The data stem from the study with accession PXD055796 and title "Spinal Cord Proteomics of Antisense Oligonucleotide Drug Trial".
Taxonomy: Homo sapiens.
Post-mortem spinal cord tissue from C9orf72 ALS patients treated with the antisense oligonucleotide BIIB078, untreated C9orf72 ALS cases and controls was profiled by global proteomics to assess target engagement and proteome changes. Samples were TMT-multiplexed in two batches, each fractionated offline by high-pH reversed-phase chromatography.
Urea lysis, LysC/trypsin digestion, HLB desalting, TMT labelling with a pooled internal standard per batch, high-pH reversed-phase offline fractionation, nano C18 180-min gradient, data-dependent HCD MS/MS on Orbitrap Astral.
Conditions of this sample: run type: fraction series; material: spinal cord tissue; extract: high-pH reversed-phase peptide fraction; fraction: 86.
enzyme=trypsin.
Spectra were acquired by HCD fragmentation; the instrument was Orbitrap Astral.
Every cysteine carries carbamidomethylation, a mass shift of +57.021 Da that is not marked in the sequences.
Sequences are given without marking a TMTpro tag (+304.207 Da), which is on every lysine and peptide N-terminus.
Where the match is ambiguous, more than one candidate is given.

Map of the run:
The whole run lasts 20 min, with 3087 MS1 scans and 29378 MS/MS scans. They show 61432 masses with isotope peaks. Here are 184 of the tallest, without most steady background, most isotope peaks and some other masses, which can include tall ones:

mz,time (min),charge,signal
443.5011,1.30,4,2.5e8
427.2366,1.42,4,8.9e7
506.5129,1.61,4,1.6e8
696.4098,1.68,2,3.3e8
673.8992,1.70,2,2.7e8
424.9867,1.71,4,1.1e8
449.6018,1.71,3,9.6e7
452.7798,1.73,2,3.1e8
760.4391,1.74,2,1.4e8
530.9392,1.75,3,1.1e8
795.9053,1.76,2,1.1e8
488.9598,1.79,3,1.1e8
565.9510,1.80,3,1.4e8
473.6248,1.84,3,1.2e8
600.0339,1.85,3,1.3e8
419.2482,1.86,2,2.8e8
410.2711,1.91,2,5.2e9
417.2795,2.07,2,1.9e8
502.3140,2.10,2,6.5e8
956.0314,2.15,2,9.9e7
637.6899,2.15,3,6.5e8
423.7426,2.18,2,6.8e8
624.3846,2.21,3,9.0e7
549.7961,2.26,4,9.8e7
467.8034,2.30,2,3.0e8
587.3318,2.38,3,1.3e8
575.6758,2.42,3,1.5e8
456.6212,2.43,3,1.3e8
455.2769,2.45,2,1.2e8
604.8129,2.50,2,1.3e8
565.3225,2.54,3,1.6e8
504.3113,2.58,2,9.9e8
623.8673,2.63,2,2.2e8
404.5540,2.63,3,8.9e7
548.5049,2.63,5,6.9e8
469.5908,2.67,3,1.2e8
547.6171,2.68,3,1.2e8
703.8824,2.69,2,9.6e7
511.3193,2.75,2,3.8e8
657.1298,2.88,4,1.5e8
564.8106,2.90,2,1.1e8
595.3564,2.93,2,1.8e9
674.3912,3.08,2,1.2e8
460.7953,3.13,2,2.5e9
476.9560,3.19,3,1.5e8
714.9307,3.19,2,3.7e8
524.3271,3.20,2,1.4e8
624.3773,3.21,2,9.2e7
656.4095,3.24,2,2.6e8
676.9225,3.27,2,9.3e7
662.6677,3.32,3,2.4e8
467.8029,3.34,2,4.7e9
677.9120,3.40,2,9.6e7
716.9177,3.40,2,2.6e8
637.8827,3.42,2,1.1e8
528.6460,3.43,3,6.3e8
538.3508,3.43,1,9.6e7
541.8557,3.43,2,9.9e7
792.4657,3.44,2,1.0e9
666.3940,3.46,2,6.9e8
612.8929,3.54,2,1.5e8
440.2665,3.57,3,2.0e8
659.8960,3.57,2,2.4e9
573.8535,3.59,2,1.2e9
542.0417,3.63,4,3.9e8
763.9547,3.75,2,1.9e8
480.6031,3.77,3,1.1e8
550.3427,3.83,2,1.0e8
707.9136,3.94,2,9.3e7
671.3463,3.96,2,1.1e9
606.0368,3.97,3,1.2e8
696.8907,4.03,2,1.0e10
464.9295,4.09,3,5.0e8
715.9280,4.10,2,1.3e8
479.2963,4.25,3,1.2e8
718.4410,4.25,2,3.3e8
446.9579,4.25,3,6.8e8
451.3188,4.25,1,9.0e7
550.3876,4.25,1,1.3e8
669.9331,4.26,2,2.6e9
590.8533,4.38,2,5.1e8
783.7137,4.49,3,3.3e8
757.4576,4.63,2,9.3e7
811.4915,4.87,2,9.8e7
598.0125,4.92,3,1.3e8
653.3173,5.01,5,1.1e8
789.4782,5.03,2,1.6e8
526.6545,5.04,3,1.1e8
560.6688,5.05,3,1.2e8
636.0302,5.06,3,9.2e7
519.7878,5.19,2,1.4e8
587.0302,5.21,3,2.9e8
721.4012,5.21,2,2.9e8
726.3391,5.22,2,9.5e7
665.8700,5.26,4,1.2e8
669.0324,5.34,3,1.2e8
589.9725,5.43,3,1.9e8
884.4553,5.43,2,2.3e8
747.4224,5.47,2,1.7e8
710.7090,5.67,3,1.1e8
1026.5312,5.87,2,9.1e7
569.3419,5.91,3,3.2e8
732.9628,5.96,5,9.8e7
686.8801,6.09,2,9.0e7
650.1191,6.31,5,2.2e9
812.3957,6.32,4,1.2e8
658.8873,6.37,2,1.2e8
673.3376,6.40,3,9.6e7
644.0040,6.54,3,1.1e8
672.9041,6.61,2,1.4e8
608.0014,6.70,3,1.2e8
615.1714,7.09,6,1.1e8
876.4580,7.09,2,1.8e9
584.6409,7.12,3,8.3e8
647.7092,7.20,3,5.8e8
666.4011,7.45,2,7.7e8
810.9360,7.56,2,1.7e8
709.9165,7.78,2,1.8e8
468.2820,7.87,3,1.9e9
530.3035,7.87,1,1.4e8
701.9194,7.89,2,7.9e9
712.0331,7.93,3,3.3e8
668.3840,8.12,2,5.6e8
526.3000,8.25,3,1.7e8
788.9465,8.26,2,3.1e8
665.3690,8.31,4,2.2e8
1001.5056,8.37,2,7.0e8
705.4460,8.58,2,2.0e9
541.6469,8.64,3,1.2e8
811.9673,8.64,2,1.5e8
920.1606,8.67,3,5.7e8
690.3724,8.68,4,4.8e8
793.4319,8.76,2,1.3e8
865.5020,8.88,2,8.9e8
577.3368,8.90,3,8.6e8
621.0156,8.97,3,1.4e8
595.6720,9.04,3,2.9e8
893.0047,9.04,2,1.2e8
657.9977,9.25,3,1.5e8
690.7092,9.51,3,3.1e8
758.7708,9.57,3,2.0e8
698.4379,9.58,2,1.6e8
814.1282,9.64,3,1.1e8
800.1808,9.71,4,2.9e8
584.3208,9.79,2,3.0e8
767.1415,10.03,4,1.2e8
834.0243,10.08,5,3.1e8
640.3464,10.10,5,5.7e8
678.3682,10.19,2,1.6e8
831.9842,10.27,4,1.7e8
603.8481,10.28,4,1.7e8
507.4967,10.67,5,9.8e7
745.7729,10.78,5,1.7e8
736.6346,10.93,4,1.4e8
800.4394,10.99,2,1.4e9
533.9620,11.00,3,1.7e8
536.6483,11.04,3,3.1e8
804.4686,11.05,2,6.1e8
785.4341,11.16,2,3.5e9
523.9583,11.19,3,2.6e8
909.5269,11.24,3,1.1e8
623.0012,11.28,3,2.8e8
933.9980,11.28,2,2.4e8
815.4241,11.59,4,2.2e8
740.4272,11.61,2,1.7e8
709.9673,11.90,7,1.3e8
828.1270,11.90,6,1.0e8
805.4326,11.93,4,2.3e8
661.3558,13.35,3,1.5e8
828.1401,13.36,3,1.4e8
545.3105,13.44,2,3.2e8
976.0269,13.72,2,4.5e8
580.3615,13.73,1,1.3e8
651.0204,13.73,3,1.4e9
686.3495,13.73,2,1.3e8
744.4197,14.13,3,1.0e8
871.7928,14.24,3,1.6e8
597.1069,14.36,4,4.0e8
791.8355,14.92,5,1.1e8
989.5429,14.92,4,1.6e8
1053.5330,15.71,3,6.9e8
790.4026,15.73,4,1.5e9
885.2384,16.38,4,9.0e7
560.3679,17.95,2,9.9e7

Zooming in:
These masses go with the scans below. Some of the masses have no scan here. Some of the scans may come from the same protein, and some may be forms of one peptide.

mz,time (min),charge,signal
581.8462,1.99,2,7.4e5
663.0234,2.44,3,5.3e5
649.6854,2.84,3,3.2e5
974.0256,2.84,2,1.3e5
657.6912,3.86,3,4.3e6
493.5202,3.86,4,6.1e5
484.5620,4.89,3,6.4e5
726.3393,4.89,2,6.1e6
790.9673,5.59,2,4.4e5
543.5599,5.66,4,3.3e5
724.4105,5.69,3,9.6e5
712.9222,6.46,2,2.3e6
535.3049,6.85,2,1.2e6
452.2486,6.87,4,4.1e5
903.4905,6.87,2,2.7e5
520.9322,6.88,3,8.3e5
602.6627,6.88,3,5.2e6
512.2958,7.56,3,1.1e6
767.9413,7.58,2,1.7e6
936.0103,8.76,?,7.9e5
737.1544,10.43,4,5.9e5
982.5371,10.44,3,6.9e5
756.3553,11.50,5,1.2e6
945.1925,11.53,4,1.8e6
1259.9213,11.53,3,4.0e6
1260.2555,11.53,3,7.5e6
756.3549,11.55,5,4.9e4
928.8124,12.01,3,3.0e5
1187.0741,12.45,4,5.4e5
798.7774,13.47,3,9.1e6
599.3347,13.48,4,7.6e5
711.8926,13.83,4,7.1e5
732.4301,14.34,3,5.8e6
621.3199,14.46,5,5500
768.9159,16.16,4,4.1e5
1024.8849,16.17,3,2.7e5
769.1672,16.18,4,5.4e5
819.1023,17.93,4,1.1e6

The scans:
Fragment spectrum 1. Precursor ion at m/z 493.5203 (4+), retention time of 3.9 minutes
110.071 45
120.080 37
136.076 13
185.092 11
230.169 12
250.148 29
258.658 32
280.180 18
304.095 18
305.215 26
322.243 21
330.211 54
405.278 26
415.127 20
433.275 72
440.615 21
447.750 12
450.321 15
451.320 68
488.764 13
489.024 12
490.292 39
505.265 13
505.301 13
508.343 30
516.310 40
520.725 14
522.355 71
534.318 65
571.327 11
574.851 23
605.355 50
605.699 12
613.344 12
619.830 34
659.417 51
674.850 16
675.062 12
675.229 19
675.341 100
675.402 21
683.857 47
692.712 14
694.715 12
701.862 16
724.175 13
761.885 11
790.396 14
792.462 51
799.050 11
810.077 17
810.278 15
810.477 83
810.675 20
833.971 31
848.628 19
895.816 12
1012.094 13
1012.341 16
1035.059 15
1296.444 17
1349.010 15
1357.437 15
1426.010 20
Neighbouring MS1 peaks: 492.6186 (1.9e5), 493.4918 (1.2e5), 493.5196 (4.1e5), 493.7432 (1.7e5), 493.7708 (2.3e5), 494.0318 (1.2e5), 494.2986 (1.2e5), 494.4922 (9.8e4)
Possible peptides: {"QTAQGMDYLHAK": "confident"}
Protein: Serine/threonine-protein kinase A-Raf (ARAF, P10398) (or a close relative)
Labelled peaks:
| m/z | ion |
|---|---|
| 110.071 | immonium H |
| 136.076 | immonium Y |
| 304.095 | internal GMD |
| 305.215 | intact tag |
| 330.211 | y3 2+ |
| 405.278 | a1 |
| 433.275 | b1 |
| 451.320 | y1 |
| 516.310 | b2-H2O |
| 522.355 | y2 |
| 534.318 | b2 |
| 605.355 | b3 |
| 619.830 | y8 2+ |
| 659.417 | y3 |
| 674.850 | y9-H2O 2+ |
| 675.341 | y9-NH3 2+ |
| 683.857 | y9 2+ |

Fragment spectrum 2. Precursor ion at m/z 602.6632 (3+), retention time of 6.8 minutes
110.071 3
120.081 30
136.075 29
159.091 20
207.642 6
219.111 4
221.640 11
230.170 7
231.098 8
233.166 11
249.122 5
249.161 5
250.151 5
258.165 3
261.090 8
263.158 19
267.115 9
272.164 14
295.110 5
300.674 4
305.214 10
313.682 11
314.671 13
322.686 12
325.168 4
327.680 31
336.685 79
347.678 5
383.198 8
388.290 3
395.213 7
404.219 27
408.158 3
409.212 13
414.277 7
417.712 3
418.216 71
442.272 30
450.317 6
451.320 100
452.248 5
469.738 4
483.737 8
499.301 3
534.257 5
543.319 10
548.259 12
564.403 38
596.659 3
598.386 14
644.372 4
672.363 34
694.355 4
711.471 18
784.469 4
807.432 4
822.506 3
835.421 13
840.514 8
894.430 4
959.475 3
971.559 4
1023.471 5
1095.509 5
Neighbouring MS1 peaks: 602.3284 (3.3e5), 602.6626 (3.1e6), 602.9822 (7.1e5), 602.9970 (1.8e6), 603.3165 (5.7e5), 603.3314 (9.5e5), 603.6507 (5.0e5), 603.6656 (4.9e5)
Possible peptides: {"HTEYMEFLK": "confident"}
Protein: cGMP-dependent protein kinase 1 (PRKG1, Q13976)
Labelled peaks:
| m/z | ion |
|---|---|
| 110.071 | immonium H |
| 120.081 | immonium F |
| 136.075 | immonium Y |
| 221.640 | b1 2+ |
| 231.098 | internal TE |
| 261.090 | internal ME |
| 263.158 | b2-H2O 2+ |
| 267.115 | internal YM-CO |
| 272.164 | b2 2+ |
| 295.110 | internal YM |
| 305.214 | intact tag |
| 327.680 | b3-H2O 2+ |
| 336.685 | b3 2+ |
| 408.158 | internal MEF |
| 409.212 | b4-H2O 2+ |
| 414.277 | a1 |
| 418.216 | b4 2+ |
| 442.272 | b1 |
| 451.320 | y1 |
| 483.737 | b5 2+ |
| 543.319 | b2 |
| 548.259 | b6 2+ |
| 564.403 | y2 |
| 596.659 | precursor-H2O 3+ |
| 644.372 | a3 |
| 672.363 | b3 |
| 711.471 | y3 |
| 807.432 | a4 |
| 822.506 | y4-H2O |
| 835.421 | b4 |
| 840.514 | y4 |
| 971.559 | y5 |
| 1095.509 | b6 |

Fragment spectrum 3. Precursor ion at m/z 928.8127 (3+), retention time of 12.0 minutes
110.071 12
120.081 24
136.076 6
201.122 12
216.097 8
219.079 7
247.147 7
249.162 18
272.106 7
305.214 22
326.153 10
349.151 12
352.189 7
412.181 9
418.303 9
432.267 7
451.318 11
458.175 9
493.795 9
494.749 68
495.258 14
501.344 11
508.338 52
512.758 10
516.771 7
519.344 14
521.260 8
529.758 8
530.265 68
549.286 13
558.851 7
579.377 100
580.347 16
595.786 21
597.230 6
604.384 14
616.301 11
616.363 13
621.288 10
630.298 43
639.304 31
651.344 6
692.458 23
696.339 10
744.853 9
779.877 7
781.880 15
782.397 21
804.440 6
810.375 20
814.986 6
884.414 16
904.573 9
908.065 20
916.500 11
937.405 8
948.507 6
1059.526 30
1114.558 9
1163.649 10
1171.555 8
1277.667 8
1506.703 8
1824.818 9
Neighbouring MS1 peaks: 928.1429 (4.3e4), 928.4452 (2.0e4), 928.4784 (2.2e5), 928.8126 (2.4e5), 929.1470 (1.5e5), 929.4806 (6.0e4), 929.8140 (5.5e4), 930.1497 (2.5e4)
Possible peptides: no reliable match

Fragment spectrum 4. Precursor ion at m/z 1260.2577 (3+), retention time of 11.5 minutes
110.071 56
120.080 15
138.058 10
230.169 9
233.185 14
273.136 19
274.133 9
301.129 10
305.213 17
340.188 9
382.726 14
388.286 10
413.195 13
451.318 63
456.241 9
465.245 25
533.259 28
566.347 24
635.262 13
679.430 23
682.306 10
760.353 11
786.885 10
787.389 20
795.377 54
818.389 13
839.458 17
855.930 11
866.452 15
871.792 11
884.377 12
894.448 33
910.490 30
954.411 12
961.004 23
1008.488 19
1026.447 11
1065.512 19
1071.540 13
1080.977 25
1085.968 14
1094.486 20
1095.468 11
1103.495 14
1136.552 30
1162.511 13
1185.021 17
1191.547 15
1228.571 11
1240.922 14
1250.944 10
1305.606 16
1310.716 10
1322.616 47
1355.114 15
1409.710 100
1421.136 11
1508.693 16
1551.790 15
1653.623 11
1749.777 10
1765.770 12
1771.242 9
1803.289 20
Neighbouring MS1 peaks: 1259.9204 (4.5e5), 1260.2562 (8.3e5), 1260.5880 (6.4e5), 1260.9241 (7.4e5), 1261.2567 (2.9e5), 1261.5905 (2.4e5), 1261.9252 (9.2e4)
Possible peptides: {"CCGLVNGAADWGNNFQHYPELCACLDK at M+1": "confident"}
Protein: Tetraspanin-8 (TSPAN8, P19075)
Labelled peaks:
| m/z | ion |
|---|---|
| 110.071 | immonium H |
| 120.080 | immonium F |
| 273.136 | internal HY-CO |
| 301.129 | internal HY |
| 305.213 | intact tag |
| 340.188 | internal PEL |
| 413.195 | internal FQH |
| 451.318 | y1 |
| 465.245 | b1 |
| 566.347 | y2 |
| 679.430 | y3 |
| 682.306 | b3 |
| 786.885 | y10 2+ |
| 787.389 | y10 2+ M+1 |
| 795.377 | b4 |
| 839.458 | y4 |
| 866.452 | a5 |
| 894.448 | b5 |
| 910.490 | y5 |
| 1008.488 | b6 |
| 1065.512 | b7 |
| 1094.486 | b17-H2O 2+ |
| 1103.495 | b17 2+ |
| 1136.552 | b8 |
| 1185.021 | b18 2+ |
| 1228.571 | y17 2+ |
| 1305.606 | b10-NH3 |
| 1322.616 | b10 |
| 1409.710 | y9 |
| 1508.693 | b11 |

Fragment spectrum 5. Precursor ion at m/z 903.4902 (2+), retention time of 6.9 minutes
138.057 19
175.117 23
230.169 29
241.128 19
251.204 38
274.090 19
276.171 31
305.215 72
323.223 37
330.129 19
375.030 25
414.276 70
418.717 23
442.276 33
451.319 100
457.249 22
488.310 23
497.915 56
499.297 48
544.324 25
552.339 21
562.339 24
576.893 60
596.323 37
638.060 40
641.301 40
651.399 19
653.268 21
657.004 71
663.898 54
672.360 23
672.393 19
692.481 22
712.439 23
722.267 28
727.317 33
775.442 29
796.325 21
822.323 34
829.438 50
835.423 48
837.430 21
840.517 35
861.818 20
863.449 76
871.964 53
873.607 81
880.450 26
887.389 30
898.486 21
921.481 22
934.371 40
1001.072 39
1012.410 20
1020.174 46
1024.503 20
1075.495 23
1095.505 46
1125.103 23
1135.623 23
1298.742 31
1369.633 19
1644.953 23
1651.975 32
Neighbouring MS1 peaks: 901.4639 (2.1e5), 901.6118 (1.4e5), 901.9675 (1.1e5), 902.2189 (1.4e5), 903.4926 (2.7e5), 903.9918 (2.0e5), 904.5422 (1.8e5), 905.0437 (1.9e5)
Same neutral mass as scan 2, in a different charge state and at about the same time. Shared peaks include that scan's b1, b3, b4, b6, y1 and y4.
Possible peptides: {"HTEYMEFLK": "confident"}
Protein: cGMP-dependent protein kinase 1 (PRKG1, Q13976)
Labelled peaks:
| m/z | ion |
|---|---|
| 305.215 | intact tag |
| 414.276 | a1 |
| 442.276 | b1 |
| 451.319 | y1 |
| 672.360 | b3 |
| 835.423 | b4 |
| 840.517 | y4 |
| 1095.505 | b6 |

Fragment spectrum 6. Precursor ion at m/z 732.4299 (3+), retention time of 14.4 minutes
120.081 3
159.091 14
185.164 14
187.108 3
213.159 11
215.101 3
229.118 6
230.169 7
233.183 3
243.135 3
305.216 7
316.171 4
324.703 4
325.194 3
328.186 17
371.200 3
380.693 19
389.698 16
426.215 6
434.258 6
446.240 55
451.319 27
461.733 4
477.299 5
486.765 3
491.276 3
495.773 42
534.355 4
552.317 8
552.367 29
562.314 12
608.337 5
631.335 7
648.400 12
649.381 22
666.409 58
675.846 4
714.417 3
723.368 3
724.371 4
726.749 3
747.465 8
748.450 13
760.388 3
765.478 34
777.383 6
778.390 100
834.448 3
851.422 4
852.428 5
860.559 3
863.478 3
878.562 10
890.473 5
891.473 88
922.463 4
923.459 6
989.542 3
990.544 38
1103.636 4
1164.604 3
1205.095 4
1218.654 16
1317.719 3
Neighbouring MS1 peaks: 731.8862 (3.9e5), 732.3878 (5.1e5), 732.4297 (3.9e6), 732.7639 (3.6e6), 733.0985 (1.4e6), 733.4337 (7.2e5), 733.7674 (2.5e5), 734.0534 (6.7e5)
Possible peptides: {"EGASELVIDVIVNTK": "confident"}
Protein: Inositol 1,4,5-trisphosphate-gated calcium channel ITPR2 (ITPR2, Q14571)
Labelled peaks:
| m/z | ion |
|---|---|
| 185.164 | internal LV-CO |
| 187.108 | internal DV-CO |
| 213.159 | internal LV |
| 215.101 | internal DV |
| 229.118 | internal ID |
| 243.135 | internal EL |
| 305.216 | intact tag |
| 324.703 | y3-H2O 2+ |
| 325.194 | y3-NH3 2+ |
| 328.186 | internal VID |
| 434.258 | b1 |
| 451.319 | y1 |
| 491.276 | b2 |
| 534.355 | y2-H2O |
| 552.367 | y2 |
| 562.314 | b3 |
| 631.335 | b4-H2O |
| 648.400 | y3-H2O |
| 649.381 | y3-NH3 |
| 666.409 | y3 |
| 726.749 | precursor-NH3 3+ |
| 747.465 | y4-H2O |
| 748.450 | y4-NH3 |
| 765.478 | y4 |
| 778.390 | b5 |
| 860.559 | y5-H2O |
| 863.478 | a6 |
| 878.562 | y5 |
| 891.473 | b6 |
| 990.544 | b7 |
| 1103.636 | b8 |
| 1218.654 | b9 |
| 1317.719 | b10 |

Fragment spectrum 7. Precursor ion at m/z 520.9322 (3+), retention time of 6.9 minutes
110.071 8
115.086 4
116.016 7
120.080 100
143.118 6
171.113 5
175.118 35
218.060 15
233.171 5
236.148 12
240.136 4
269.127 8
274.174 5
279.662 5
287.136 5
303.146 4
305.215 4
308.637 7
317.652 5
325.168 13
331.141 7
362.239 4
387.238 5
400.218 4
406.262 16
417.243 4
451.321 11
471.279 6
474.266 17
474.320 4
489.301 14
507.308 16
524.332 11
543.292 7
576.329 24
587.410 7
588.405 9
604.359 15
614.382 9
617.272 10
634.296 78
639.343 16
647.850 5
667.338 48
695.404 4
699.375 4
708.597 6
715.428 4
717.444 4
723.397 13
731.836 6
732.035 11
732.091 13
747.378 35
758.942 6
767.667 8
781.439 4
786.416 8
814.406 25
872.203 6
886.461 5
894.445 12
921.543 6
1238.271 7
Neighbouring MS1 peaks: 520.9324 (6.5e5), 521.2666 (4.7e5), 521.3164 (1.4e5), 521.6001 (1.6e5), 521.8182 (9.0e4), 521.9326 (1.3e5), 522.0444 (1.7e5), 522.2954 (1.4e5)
Possible peptides: {"TTCFICGLER": "confident"}
Protein: Inositol 1,4,5-trisphosphate-gated calcium channel ITPR2 (ITPR2, Q14571) (or a close relative)
Labelled peaks:
| m/z | ion |
|---|---|
| 120.080 | immonium F |
| 143.118 | internal GL-CO |
| 171.113 | internal GL |
| 175.118 | y1 |
| 218.060 | internal CG |
| 287.136 | y2-NH3 |
| 305.215 | intact tag |
| 317.652 | y5 2+ |
| 331.141 | internal ICG |
| 400.218 | y3-NH3 |
| 406.262 | b1 |
| 417.243 | y3 |
| 474.266 | y4 |
| 489.301 | b2-H2O |
| 507.308 | b2 |
| 617.272 | y5-NH3 |
| 634.296 | y5 |
| 639.343 | a3 |
| 667.338 | b3 |
| 747.378 | y6 |
| 786.416 | a4 |
| 814.406 | b4 |
| 894.445 | y7 |

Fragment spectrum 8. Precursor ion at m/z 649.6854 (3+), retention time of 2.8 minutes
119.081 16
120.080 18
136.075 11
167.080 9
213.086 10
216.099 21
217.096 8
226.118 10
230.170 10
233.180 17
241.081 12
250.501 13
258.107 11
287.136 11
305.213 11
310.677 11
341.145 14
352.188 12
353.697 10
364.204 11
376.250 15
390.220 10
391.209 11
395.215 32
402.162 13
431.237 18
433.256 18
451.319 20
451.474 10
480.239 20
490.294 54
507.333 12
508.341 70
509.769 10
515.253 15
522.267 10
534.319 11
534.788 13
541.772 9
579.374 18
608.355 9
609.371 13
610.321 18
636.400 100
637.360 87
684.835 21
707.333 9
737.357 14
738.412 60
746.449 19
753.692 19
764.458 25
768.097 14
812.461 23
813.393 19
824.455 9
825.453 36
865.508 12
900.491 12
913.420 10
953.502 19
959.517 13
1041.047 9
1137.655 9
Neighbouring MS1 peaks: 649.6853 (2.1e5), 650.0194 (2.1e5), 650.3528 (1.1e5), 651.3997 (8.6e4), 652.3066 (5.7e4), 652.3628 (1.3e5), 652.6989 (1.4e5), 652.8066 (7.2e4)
Possible peptides: {"ANFTSQETQGAGK": "confident"}
Protein: Breast carcinoma-amplified sequence 1 (BCAS1, O75363)
Labelled peaks:
| m/z | ion |
|---|---|
| 120.080 | immonium F |
| 216.099 | internal SQ |
| 258.107 | internal QE |
| 287.136 | internal TQG |
| 305.213 | intact tag |
| 376.250 | b1 |
| 433.256 | y6 2+ |
| 451.319 | y1 |
| 490.294 | b2 |
| 508.341 | y2 |
| 579.374 | y3 |
| 609.371 | a3 |
| 636.400 | y4 |
| 637.360 | b3 |
| 738.412 | b4 |
| 764.458 | y5 |
| 825.453 | b5 |
| 865.508 | y6 |
| 953.502 | b6 |

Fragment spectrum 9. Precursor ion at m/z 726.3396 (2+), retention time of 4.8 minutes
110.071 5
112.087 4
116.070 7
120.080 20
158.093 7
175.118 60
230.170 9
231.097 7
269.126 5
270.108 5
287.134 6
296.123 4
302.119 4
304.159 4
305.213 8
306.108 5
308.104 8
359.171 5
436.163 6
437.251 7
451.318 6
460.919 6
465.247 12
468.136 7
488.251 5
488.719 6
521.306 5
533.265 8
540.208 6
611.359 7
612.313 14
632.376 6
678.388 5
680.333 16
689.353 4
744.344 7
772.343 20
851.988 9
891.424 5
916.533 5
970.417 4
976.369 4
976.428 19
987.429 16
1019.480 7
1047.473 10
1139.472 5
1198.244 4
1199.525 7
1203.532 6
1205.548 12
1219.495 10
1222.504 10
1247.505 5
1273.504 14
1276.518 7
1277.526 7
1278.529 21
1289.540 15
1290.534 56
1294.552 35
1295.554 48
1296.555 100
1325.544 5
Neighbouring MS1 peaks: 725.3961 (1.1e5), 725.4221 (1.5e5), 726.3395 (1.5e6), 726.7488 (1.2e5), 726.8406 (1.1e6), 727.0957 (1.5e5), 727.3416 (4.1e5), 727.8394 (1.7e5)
Possible peptides: {"CFCFGATER": "confident"}
Protein: Laminin subunit alpha-5 (LAMA5, O15230)
Labelled peaks:
| m/z | ion |
|---|---|
| 112.087 | immonium R-NH3 |
| 120.080 | immonium F |
| 158.093 | y1-NH3 |
| 175.118 | y1 |
| 287.134 | y2-NH3 |
| 304.159 | y2 |
| 305.213 | intact tag |
| 436.163 | internal CFGA |
| 437.251 | a1 |
| 465.247 | b1 |
| 533.265 | y5 |
| 612.313 | b2 |
| 680.333 | y6 |
| 744.344 | a3 |
| 772.343 | b3 |
| 970.417 | y8-NH3 |
| 976.428 | b5 |
| 987.429 | y8 |
| 1047.473 | b6 |

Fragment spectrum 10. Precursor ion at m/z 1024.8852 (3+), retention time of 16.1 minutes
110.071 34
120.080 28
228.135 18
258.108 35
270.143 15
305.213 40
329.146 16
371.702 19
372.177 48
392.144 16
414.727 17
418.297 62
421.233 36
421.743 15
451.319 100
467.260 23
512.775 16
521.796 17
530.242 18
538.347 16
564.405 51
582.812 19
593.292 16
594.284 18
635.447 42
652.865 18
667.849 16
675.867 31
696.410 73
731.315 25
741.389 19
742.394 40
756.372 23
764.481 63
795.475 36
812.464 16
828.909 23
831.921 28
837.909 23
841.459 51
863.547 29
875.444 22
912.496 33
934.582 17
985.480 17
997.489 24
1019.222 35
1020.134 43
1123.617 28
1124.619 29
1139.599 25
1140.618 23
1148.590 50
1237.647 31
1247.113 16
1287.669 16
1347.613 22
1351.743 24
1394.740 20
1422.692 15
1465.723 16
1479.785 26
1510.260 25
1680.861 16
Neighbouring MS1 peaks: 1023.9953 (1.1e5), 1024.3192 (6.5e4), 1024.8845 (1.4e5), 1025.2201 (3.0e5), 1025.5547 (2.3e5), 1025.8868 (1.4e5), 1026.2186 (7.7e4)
Possible peptides: {"LMFVNDVNLENSSLEEAVEALK": "confident"}
Protein: Multiple PDZ domain protein (MPDZ, O75970)
Labelled peaks:
| m/z | ion |
|---|---|
| 120.080 | immonium F |
| 305.213 | intact tag |
| 329.146 | internal VND |
| 372.177 | internal LEE |
| 418.297 | b1 |
| 451.319 | y1 |
| 564.405 | y2 |
| 635.447 | y3 |
| 696.410 | b3 |
| 764.481 | y4 |
| 795.475 | b4 |
| 863.547 | y5 |
| 934.582 | y6 |
| 1019.222 | precursor-NH3 3+ |
| 1123.617 | b7 |
| 1124.619 | b7 M+1 |
| 1139.599 | y18 2+ |
| 1237.647 | b8 |
| 1479.785 | b10 |
| 1680.861 | b12 |

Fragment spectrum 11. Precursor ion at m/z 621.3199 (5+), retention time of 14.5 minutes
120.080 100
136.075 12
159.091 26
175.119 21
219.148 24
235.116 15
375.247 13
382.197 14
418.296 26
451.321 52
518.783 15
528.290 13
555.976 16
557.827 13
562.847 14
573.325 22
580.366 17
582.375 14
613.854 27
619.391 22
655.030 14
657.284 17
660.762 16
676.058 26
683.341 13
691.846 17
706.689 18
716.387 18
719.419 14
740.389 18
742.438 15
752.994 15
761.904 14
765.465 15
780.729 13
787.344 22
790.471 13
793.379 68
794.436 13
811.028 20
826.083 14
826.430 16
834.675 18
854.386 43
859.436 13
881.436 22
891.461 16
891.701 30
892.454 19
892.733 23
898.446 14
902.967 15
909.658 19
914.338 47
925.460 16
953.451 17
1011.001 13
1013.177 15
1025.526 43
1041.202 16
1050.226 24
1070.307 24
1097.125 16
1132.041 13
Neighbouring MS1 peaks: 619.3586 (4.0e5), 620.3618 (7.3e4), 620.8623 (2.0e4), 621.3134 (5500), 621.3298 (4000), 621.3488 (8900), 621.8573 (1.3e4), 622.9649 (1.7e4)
Possible peptides: {"DFDDGVLGLAWVGAPSGSSGGICEK": "fairly confident"}
Protein: Disintegrin and metalloproteinase domain-containing protein 10 (ADAM10, O14672)
Labelled peaks:
| m/z | ion |
|---|---|
| 120.080 | immonium F |
| 159.091 | immonium W |
| 451.321 | y1 |
| 518.783 | y7-H2O 2+ |
| 580.366 | y2 |
| 683.341 | y11-NH3 2+ |
| 691.846 | y11 2+ |
| 740.389 | y3 |
| 854.386 | b5 |
| 898.446 | y15 2+ |
| 925.460 | y16-NH3 2+ |
| 953.451 | b6 |

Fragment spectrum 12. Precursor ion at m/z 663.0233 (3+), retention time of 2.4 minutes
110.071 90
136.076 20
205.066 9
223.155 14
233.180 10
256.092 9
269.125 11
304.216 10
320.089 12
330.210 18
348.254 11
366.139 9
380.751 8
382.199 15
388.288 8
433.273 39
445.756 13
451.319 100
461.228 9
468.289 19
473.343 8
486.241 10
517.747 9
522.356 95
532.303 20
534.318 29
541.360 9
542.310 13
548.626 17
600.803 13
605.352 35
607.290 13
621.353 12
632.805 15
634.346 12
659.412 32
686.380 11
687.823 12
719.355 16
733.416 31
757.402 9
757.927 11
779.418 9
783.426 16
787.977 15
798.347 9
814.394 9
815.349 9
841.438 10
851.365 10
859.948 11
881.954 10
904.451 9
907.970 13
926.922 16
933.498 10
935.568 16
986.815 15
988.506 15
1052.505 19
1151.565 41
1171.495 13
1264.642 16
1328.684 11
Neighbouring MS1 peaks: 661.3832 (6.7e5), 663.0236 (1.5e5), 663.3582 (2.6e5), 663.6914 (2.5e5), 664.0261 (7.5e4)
Against scan 1, this peptide measures about 16.00 Da heavier. Shared peaks include scan 1's b1, b2, b3, y1, y2, y3 and y3 2+.
Possible peptides: {"QTAQGM(ox)DYLHAK": "confident"}
Protein: Serine/threonine-protein kinase A-Raf (ARAF, P10398) (or a close relative)
Labelled peaks:
| m/z | ion |
|---|---|
| 110.071 | immonium H |
| 136.076 | immonium Y |
| 320.089 | internal GM(ox)D |
| 330.210 | y3 2+ |
| 433.273 | b1 |
| 451.319 | y1 |
| 468.289 | y5 2+ |
| 522.356 | y2 |
| 534.318 | b2 |
| 605.352 | b3 |
| 659.412 | y3 |
| 733.416 | b4 |
| 935.568 | y5 |
| 988.506 | b7-CH4SO |
| 1052.505 | b7 |
| 1151.565 | b8-CH4SO |
| 1264.642 | b9-CH4SO |

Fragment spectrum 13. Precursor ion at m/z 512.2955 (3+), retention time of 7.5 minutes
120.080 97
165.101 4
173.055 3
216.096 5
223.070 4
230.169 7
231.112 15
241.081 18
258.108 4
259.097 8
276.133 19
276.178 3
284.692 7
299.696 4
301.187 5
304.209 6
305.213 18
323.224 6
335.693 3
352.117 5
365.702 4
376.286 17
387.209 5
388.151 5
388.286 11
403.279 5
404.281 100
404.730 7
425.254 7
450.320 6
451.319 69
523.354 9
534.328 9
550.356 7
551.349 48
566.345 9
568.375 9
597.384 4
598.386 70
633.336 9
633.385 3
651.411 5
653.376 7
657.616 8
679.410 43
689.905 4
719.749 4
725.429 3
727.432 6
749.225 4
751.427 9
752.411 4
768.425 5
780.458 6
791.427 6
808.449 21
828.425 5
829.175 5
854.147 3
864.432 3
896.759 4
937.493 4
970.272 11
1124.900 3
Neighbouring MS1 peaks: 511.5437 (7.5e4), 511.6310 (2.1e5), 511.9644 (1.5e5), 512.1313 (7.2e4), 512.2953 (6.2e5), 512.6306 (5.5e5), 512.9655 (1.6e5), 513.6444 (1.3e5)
Possible peptides: {"VFQEEFK": "confident"}
Protein: Tetraspanin-8 (TSPAN8, P19075)
Labelled peaks:
| m/z | ion |
|---|---|
| 120.080 | immonium F |
| 258.108 | internal QE |
| 276.133 | internal FQ |
| 299.696 | y2 2+ |
| 305.213 | intact tag |
| 376.286 | a1 |
| 404.281 | b1 |
| 451.319 | y1 |
| 523.354 | a2 |
| 551.349 | b2 |
| 598.386 | y2 |
| 651.411 | a3 |
| 679.410 | b3 |
| 727.432 | y3 |
| 780.458 | a4 |
| 791.427 | b4-NH3 |
| 808.449 | b4 |
| 937.493 | b5 |

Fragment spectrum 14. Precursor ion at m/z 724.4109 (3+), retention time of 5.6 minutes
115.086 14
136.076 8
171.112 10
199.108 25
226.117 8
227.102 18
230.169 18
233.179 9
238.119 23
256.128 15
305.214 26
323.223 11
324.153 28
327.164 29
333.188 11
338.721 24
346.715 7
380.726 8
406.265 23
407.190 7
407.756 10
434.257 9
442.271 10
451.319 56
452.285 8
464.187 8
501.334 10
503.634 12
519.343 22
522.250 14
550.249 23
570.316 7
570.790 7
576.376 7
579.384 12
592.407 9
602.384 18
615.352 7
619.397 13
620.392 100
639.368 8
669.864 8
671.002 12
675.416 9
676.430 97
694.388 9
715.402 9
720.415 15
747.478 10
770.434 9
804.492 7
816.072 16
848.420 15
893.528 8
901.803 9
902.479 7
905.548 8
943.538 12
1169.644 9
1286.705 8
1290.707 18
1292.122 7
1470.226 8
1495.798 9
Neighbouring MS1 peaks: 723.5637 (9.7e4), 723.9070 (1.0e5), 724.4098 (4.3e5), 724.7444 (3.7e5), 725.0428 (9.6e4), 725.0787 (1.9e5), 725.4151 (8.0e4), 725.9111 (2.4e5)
Possible peptides: {"TITPPEPEPTGAPQK": "confident"}
Protein: Breast carcinoma-amplified sequence 1 (BCAS1, O75363)
Labelled peaks:
| m/z | ion |
|---|---|
| 171.112 | internal TP-CO |
| 199.108 | internal TP |
| 226.117 | internal PQ |
| 227.102 | internal PE |
| 238.119 | internal PTG-H2O |
| 256.128 | internal PTG |
| 305.214 | intact tag |
| 327.164 | internal PTGA |
| 338.721 | y3 2+ |
| 406.265 | b1 |
| 451.319 | y1 |
| 501.334 | b2-H2O |
| 519.343 | b2 |
| 550.249 | internal PPEPE |
| 579.384 | y2 |
| 592.407 | a3 |
| 602.384 | b3-H2O |
| 620.392 | b3 |
| 676.430 | y3 |
| 747.478 | y4 |
| 804.492 | y5 |
| 905.548 | y6 |
| 943.538 | b6 |
| 1169.644 | b8 |
| 1495.798 | b12 |

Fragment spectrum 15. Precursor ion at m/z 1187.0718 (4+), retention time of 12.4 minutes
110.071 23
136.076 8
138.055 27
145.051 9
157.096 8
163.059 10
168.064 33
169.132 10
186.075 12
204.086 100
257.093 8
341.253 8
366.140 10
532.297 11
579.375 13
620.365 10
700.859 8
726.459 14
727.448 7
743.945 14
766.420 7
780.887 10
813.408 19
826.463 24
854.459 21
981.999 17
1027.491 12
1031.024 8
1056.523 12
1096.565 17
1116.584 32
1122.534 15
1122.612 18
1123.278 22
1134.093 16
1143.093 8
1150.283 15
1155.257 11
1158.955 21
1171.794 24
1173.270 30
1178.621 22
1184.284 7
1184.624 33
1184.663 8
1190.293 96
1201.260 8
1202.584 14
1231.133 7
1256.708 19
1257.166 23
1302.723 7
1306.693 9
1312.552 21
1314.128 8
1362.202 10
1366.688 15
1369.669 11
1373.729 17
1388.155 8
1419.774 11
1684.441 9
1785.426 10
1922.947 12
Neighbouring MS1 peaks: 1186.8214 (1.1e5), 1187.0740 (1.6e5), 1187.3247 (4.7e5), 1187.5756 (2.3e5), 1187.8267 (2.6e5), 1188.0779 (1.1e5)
Possible peptides: {"SLDAYPILNQAQALEN(HexNAc2Hex6)HTEVQFQK at M+1": "fairly confident"}
Protein: Integrin alpha-3 (ITGA3, P26006)
Labelled peaks:
| m/z | ion |
|---|---|
| 110.071 | immonium H |
| 136.076 | immonium Y |
| 138.055 | oxonium HexNAc fragment |
| 168.064 | oxonium HexNAc-2H2O |
| 186.075 | oxonium HexNAc-H2O |
| 204.086 | oxonium HexNAc |
| 366.140 | oxonium HexHexNAc |
| 579.375 | y2 |
| 620.365 | b3 |
| 726.459 | y3 |
| 826.463 | a5 |
| 854.459 | b5 |
| 1122.612 | Y0 3+ |
| 1134.093 | b18-NH3 2+ |
| 1143.093 | y17-NH3 2+ |
| 1190.293 | Y1 3+ |
| 1302.723 | y8-H2O |
| 1373.729 | y21 2+ |
| 1419.774 | b10 |

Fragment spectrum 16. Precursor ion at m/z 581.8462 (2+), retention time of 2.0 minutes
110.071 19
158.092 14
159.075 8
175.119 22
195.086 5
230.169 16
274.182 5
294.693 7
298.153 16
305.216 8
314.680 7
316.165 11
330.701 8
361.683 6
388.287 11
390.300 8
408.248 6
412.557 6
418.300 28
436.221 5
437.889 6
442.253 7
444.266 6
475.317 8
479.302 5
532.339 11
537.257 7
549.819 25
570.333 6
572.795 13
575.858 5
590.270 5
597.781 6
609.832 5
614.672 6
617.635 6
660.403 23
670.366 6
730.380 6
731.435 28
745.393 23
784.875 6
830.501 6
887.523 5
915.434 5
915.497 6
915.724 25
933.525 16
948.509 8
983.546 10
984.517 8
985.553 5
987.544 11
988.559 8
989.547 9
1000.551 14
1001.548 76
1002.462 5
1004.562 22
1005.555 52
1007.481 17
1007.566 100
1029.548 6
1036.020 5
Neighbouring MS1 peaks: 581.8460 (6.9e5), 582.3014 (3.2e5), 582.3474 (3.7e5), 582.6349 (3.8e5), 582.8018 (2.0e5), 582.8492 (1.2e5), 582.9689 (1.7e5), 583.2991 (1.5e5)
Possible peptides: {"LGGQAVGTR": "confident"}
Protein: Laminin subunit alpha-5 (LAMA5, O15230)
Labelled peaks:
| m/z | ion |
|---|---|
| 158.092 | y1-NH3 |
| 175.119 | y1 |
| 305.216 | intact tag |
| 316.165 | y3-NH3 |
| 390.300 | a1 |
| 418.300 | b1 |
| 475.317 | b2 |
| 532.339 | b3 |
| 660.403 | b4 |
| 670.366 | y7-H2O |
| 731.435 | b5 |
| 745.393 | y8 |
| 830.501 | b6 |
| 887.523 | b7 |
| 988.559 | b8 |

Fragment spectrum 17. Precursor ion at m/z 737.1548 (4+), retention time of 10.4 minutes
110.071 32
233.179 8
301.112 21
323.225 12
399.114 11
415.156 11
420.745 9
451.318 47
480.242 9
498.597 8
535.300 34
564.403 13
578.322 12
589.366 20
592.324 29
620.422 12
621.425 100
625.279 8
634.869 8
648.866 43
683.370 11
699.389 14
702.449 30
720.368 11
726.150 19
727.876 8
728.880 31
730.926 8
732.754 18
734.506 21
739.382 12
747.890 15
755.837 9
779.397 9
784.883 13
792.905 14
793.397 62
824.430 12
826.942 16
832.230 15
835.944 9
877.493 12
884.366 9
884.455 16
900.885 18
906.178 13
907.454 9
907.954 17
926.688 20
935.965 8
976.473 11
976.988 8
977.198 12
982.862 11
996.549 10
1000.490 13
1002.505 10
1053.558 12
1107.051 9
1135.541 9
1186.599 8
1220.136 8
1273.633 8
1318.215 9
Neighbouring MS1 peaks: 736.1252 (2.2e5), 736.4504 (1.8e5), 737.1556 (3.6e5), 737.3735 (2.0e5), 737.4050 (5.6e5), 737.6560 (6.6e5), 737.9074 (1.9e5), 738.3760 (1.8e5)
Possible peptides: {"NGLLTEHNICEIN(deam)GQNVIGLK": "fairly confident"}
Protein: Syntenin-1 (SDCBP, O00560)
Labelled peaks:
| m/z | ion |
|---|---|
| 110.071 | immonium H |
| 301.112 | internal N(deam)GQ |
| 415.156 | internal N(deam)GQN |
| 451.318 | y1 |
| 535.300 | b7 2+ |
| 564.403 | y2 |
| 589.366 | b3 |
| 592.324 | b8 2+ |
| 621.425 | y3 |
| 648.866 | b9 2+ |
| 702.449 | b4 |
| 720.368 | b10-NH3 2+ |
| 728.880 | b10 2+ |
| 734.506 | y4 |
| 784.883 | b11-NH3 2+ |
| 793.397 | b11 2+ |
| 907.454 | b13 2+ |
| 907.954 | b13 2+ M+1 |
| 935.965 | b14 2+ |

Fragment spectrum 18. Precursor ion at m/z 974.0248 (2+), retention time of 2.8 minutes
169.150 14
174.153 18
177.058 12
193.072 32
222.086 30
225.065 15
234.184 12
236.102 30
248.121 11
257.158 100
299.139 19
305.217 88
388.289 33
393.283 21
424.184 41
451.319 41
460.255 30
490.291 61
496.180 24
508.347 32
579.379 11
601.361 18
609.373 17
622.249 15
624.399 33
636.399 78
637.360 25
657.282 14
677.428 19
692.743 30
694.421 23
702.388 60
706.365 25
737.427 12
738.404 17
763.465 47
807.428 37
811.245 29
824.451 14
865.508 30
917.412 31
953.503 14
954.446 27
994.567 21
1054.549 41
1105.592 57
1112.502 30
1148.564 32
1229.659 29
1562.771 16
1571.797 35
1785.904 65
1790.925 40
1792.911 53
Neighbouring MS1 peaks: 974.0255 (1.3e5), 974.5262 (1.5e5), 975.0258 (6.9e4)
Same neutral mass as scan 8, at another charge and at about the same time. Recurring here: scan 8's b3, b4, b6, y1, y2, y3, y4 and y6.
Possible peptides: {"ANFTSQETQGAGK": "confident"}
Protein: Breast carcinoma-amplified sequence 1 (BCAS1, O75363)
Labelled peaks:
| m/z | ion |
|---|---|
| 305.217 | intact tag |
| 451.319 | y1 |
| 490.291 | b2 |
| 508.347 | y2 |
| 579.379 | y3 |
| 609.373 | a3 |
| 636.399 | y4 |
| 637.360 | b3 |
| 738.404 | b4 |
| 807.428 | b5-H2O |
| 865.508 | y6 |
| 953.503 | b6 |
| 994.567 | y7 |
| 1105.592 | y8-NH3 |
| 1571.797 | y12 |

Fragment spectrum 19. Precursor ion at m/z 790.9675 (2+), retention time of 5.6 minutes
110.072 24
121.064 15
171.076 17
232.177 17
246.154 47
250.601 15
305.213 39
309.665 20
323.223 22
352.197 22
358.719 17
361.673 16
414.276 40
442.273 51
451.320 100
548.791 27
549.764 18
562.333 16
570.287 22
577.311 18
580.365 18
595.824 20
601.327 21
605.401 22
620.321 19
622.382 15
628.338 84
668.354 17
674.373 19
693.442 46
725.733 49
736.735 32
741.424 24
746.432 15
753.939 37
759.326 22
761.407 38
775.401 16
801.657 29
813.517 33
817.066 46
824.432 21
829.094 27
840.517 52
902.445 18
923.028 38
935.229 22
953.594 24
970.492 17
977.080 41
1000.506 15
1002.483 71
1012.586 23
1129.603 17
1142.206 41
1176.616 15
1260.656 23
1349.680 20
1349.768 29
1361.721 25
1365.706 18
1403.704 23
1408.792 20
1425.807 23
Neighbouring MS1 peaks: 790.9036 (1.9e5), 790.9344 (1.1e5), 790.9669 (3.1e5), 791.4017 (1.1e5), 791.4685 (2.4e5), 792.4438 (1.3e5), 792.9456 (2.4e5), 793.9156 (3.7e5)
Possible peptides: {"HADIFLEK": "confident"}
Protein: Inositol 1,4,5-trisphosphate-gated calcium channel ITPR2 (ITPR2, Q14571)
Labelled peaks:
| m/z | ion |
|---|---|
| 110.072 | immonium H |
| 305.213 | intact tag |
| 414.276 | a1 |
| 442.273 | b1 |
| 451.320 | y1 |
| 580.365 | y2 |
| 628.338 | b3 |
| 693.442 | y3 |
| 741.424 | b4 |
| 840.517 | y4 |
| 953.594 | y5 |

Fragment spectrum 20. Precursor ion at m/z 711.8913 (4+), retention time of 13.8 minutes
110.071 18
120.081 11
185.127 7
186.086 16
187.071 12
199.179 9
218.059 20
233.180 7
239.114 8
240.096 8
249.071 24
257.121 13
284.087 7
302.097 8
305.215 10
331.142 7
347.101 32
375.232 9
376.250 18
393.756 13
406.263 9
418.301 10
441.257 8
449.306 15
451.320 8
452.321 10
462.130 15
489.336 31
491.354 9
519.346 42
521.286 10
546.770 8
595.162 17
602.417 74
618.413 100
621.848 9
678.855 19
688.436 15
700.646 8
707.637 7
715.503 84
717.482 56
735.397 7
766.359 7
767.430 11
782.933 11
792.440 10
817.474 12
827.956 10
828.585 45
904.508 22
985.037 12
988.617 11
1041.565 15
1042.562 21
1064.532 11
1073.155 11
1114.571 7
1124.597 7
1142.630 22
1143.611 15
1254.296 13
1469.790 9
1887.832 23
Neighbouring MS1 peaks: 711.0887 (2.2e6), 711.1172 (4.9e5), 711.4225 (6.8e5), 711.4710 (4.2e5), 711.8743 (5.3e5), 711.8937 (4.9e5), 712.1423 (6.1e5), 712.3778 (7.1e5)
Possible peptides: {"TLVVCEGQALLDVTHSELTVTVR": "confident"}
Protein: Laminin subunit alpha-5 (LAMA5, O15230)
Labelled peaks:
| m/z | ion |
|---|---|
| 110.071 | immonium H |
| 257.121 | internal GQA |
| 305.215 | intact tag |
| 347.101 | internal CEG |
| 375.232 | y3 |
| 406.263 | b1 |
| 491.354 | a2 |
| 519.346 | b2 |
| 521.286 | y9 2+ |
| 618.413 | b3 |
| 678.855 | y12 2+ |
| 688.436 | y6 |
| 707.637 | precursor-NH3 4+ |
| 717.482 | b4 |
| 735.397 | y13 2+ |
| 782.933 | y14-H2O 2+ |
| 817.474 | y7 |
| 904.508 | y8 |
| 1041.565 | y9 |
| 1064.532 | y19 2+ |
| 1124.597 | y10-H2O |
| 1469.790 | y13 |
Probable co-eluting peptide: ALLLLCGEDD, charge 2, m/z 711.88; its peaks: y2 249.071, b2 489.336, y5 595.162, b3 602.417, b4 715.503, b5 828.585, b6 988.617

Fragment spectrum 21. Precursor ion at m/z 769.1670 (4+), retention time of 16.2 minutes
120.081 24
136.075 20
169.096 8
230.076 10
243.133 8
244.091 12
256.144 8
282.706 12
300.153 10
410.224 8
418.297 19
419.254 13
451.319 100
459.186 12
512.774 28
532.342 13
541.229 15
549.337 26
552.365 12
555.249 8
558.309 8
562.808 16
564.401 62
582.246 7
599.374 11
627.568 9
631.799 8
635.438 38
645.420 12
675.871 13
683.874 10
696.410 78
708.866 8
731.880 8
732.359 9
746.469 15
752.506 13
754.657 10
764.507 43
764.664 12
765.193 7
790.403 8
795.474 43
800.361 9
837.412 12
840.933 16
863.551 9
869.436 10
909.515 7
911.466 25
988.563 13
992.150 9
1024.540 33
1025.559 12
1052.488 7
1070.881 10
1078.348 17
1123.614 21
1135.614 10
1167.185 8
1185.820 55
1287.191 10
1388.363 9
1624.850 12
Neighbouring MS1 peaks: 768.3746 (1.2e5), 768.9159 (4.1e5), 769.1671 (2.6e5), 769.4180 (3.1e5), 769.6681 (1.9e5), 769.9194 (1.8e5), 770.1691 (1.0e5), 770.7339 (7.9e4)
Possible peptides: {"LMFVNDVNLENSSLEEAVEALK at M+1": "confident"}
Protein: Multiple PDZ domain protein (MPDZ, O75970)
Labelled peaks:
| m/z | ion |
|---|---|
| 120.081 | immonium F |
| 230.076 | internal ND |
| 243.133 | internal LE |
| 244.091 | internal EN |
| 282.706 | y2 2+ |
| 300.153 | internal EAV |
| 418.297 | b1 |
| 451.319 | y1 |
| 549.337 | b2 |
| 564.401 | y2 |
| 635.438 | y3 |
| 696.410 | b3 |
| 746.469 | y4-H2O |
| 764.664 | precursor-NH3 4+ |
| 795.474 | b4 |
| 863.551 | y5 |
| 909.515 | b5 |
| 1024.540 | b6 |
| 1123.614 | b7 |

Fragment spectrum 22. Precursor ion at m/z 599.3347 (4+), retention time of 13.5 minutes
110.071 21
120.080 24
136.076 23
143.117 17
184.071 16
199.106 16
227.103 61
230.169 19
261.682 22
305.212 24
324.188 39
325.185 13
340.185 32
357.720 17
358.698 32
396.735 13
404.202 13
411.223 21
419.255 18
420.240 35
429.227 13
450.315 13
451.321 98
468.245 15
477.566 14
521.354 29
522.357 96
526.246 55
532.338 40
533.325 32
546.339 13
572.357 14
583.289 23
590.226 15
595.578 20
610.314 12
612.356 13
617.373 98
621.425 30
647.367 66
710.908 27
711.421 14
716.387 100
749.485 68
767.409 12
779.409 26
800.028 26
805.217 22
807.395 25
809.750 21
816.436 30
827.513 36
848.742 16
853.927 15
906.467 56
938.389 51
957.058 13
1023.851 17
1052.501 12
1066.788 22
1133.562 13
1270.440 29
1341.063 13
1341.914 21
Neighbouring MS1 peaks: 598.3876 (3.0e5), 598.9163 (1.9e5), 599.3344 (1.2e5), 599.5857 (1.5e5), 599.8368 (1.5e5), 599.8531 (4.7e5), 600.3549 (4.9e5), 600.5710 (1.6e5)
Possible peptides: {"DLNCVPEIADTLGAVAK": "confident"}
Protein: Protein arginine N-methyltransferase 5 (PRMT5, O14744)
Labelled peaks:
| m/z | ion |
|---|---|
| 261.682 | y2 2+ |
| 305.212 | intact tag |
| 340.185 | internal PEI |
| 411.223 | internal PEIA |
| 420.240 | b1 |
| 451.321 | y1 |
| 522.357 | y2 |
| 526.246 | internal PEIAD |
| 533.325 | b2 |
| 621.425 | y3 |
| 647.367 | b3 |
| 749.485 | y5 |
| 807.395 | b4 |
| 906.467 | b5 |

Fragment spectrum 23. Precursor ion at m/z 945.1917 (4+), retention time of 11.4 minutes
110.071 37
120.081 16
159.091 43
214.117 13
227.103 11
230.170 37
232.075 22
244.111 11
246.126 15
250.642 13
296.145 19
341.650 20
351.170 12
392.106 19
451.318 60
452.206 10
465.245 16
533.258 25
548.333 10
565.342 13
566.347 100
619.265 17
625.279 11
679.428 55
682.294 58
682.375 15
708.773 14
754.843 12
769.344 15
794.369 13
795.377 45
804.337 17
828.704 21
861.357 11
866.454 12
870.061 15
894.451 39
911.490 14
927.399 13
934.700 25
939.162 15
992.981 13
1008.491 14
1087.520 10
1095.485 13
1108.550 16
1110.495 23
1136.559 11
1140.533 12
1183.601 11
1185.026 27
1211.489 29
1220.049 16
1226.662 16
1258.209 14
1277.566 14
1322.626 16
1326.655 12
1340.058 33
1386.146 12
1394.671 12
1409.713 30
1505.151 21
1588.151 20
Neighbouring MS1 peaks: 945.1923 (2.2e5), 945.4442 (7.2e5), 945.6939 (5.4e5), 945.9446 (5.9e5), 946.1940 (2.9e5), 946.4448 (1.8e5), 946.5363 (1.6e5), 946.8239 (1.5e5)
Possible peptides: {"CCGLVNGAADWGNNFQHYPELCACLDK": "confident"}
Protein: Tetraspanin-8 (TSPAN8, P19075)
Labelled peaks:
| m/z | ion |
|---|---|
| 110.071 | immonium H |
| 120.081 | immonium F |
| 159.091 | immonium W |
| 214.117 | internal VN |
| 227.103 | internal PE |
| 232.075 | internal CA |
| 392.106 | internal CAC |
| 451.318 | y1 |
| 465.245 | b1 |
| 548.333 | y2-H2O |
| 566.347 | y2 |
| 625.279 | b2 |
| 679.428 | y3 |
| 682.294 | b3 |
| 795.377 | b4 |
| 866.454 | a5 |
| 894.451 | b5 |
| 992.981 | y13 2+ |
| 1008.491 | b6 |
| 1108.550 | a8 |
| 1136.559 | b8 |
| 1183.601 | y7 |
| 1185.026 | b18 2+ |
| 1220.049 | y17-NH3 2+ |
| 1277.566 | y18-NH3 2+ |
| 1322.626 | b10 |
| 1409.713 | y9 |

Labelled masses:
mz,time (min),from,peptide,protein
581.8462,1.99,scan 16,LGGQAVGTR,LAMA5
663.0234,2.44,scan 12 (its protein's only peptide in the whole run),QTAQGM(ox)DYLHAK,ARAF (or a close relative) (rests on one peptide)
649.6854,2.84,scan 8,ANFTSQETQGAGK,BCAS1
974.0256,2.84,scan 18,ANFTSQETQGAGK,BCAS1
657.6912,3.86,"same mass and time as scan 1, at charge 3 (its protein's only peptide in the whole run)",QTAQGMDYLHAK,ARAF (or a close relative) (rests on one peptide)
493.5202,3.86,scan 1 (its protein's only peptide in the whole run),QTAQGMDYLHAK,ARAF (or a close relative) (rests on one peptide)
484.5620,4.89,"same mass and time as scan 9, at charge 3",CFCFGATER,LAMA5
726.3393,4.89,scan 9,CFCFGATER,LAMA5
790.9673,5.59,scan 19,HADIFLEK,ITPR2
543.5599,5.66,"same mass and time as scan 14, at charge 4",TITPPEPEPTGAPQK,BCAS1
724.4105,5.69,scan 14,TITPPEPEPTGAPQK,BCAS1
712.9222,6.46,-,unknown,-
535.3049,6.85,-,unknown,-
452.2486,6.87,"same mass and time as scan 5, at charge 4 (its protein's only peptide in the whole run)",HTEYMEFLK,PRKG1 (rests on one peptide)
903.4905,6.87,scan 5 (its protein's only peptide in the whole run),HTEYMEFLK,PRKG1 (rests on one peptide)
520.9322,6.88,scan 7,TTCFICGLER,ITPR2 (or a close relative)
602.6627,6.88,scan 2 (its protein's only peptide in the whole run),HTEYMEFLK,PRKG1 (rests on one peptide)
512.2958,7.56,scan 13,VFQEEFK,TSPAN8
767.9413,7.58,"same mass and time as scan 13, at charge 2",VFQEEFK,TSPAN8
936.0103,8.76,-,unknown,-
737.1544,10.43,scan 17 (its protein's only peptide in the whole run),NGLLTEHNICEIN(deam)GQNVIGLK,SDCBP (rests on one peptide)
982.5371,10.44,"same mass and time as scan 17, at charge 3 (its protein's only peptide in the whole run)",NGLLTEHNICEIN(deam)GQNVIGLK,SDCBP (rests on one peptide)
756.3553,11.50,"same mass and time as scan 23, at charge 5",CCGLVNGAADWGNNFQHYPELCACLDK,TSPAN8
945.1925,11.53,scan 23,CCGLVNGAADWGNNFQHYPELCACLDK,TSPAN8
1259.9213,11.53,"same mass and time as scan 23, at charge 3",CCGLVNGAADWGNNFQHYPELCACLDK,TSPAN8
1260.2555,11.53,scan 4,CCGLVNGAADWGNNFQHYPELCACLDK at M+1,TSPAN8
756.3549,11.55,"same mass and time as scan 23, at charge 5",CCGLVNGAADWGNNFQHYPELCACLDK,TSPAN8
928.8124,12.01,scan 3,unknown,-
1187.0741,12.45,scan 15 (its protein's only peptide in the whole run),SLDAYPILNQAQALEN(HexNAc2Hex6)HTEVQFQK at M+1,ITGA3 (rests on one peptide)
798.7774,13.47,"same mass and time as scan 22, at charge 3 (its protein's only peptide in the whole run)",DLNCVPEIADTLGAVAK,PRMT5 (rests on one peptide)
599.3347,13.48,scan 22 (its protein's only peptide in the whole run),DLNCVPEIADTLGAVAK,PRMT5 (rests on one peptide)
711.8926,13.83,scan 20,TLVVCEGQALLDVTHSELTVTVR,LAMA5
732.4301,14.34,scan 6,EGASELVIDVIVNTK,ITPR2
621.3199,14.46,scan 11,DFDDGVLGLAWVGAPSGSSGGICEK,ADAM10
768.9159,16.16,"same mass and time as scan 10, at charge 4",LMFVNDVNLENSSLEEAVEALK,MPDZ
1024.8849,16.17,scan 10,LMFVNDVNLENSSLEEAVEALK,MPDZ
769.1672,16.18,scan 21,LMFVNDVNLENSSLEEAVEALK at M+1,MPDZ
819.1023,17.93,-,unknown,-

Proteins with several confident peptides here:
- Scans 4, 13 and 23: 2 peptides of Tetraspanin-8 (TSPAN8, P19075). These scans cover residues 144-177 of its 237 residues.
- Scans 6, 7 and 19: 3 peptides of Inositol 1,4,5-trisphosphate-gated calcium channel ITPR2 (ITPR2, Q14571). These scans cover residues 1470-1477, 1752-1766 and 2560-2569 of its 2701 residues. 1 of the peptides could also come from a close relative.
- Scans 8, 14 and 18: 2 peptides of Breast carcinoma-amplified sequence 1 (BCAS1, O75363). These scans cover residues 326-338 and 480-494 of its 584 residues.
- Scans 9, 16 and 20: 3 peptides of Laminin subunit alpha-5 (LAMA5, O15230). These scans cover residues 1342-1364, 1628-1636 and 2250-2258 of its 3695 residues.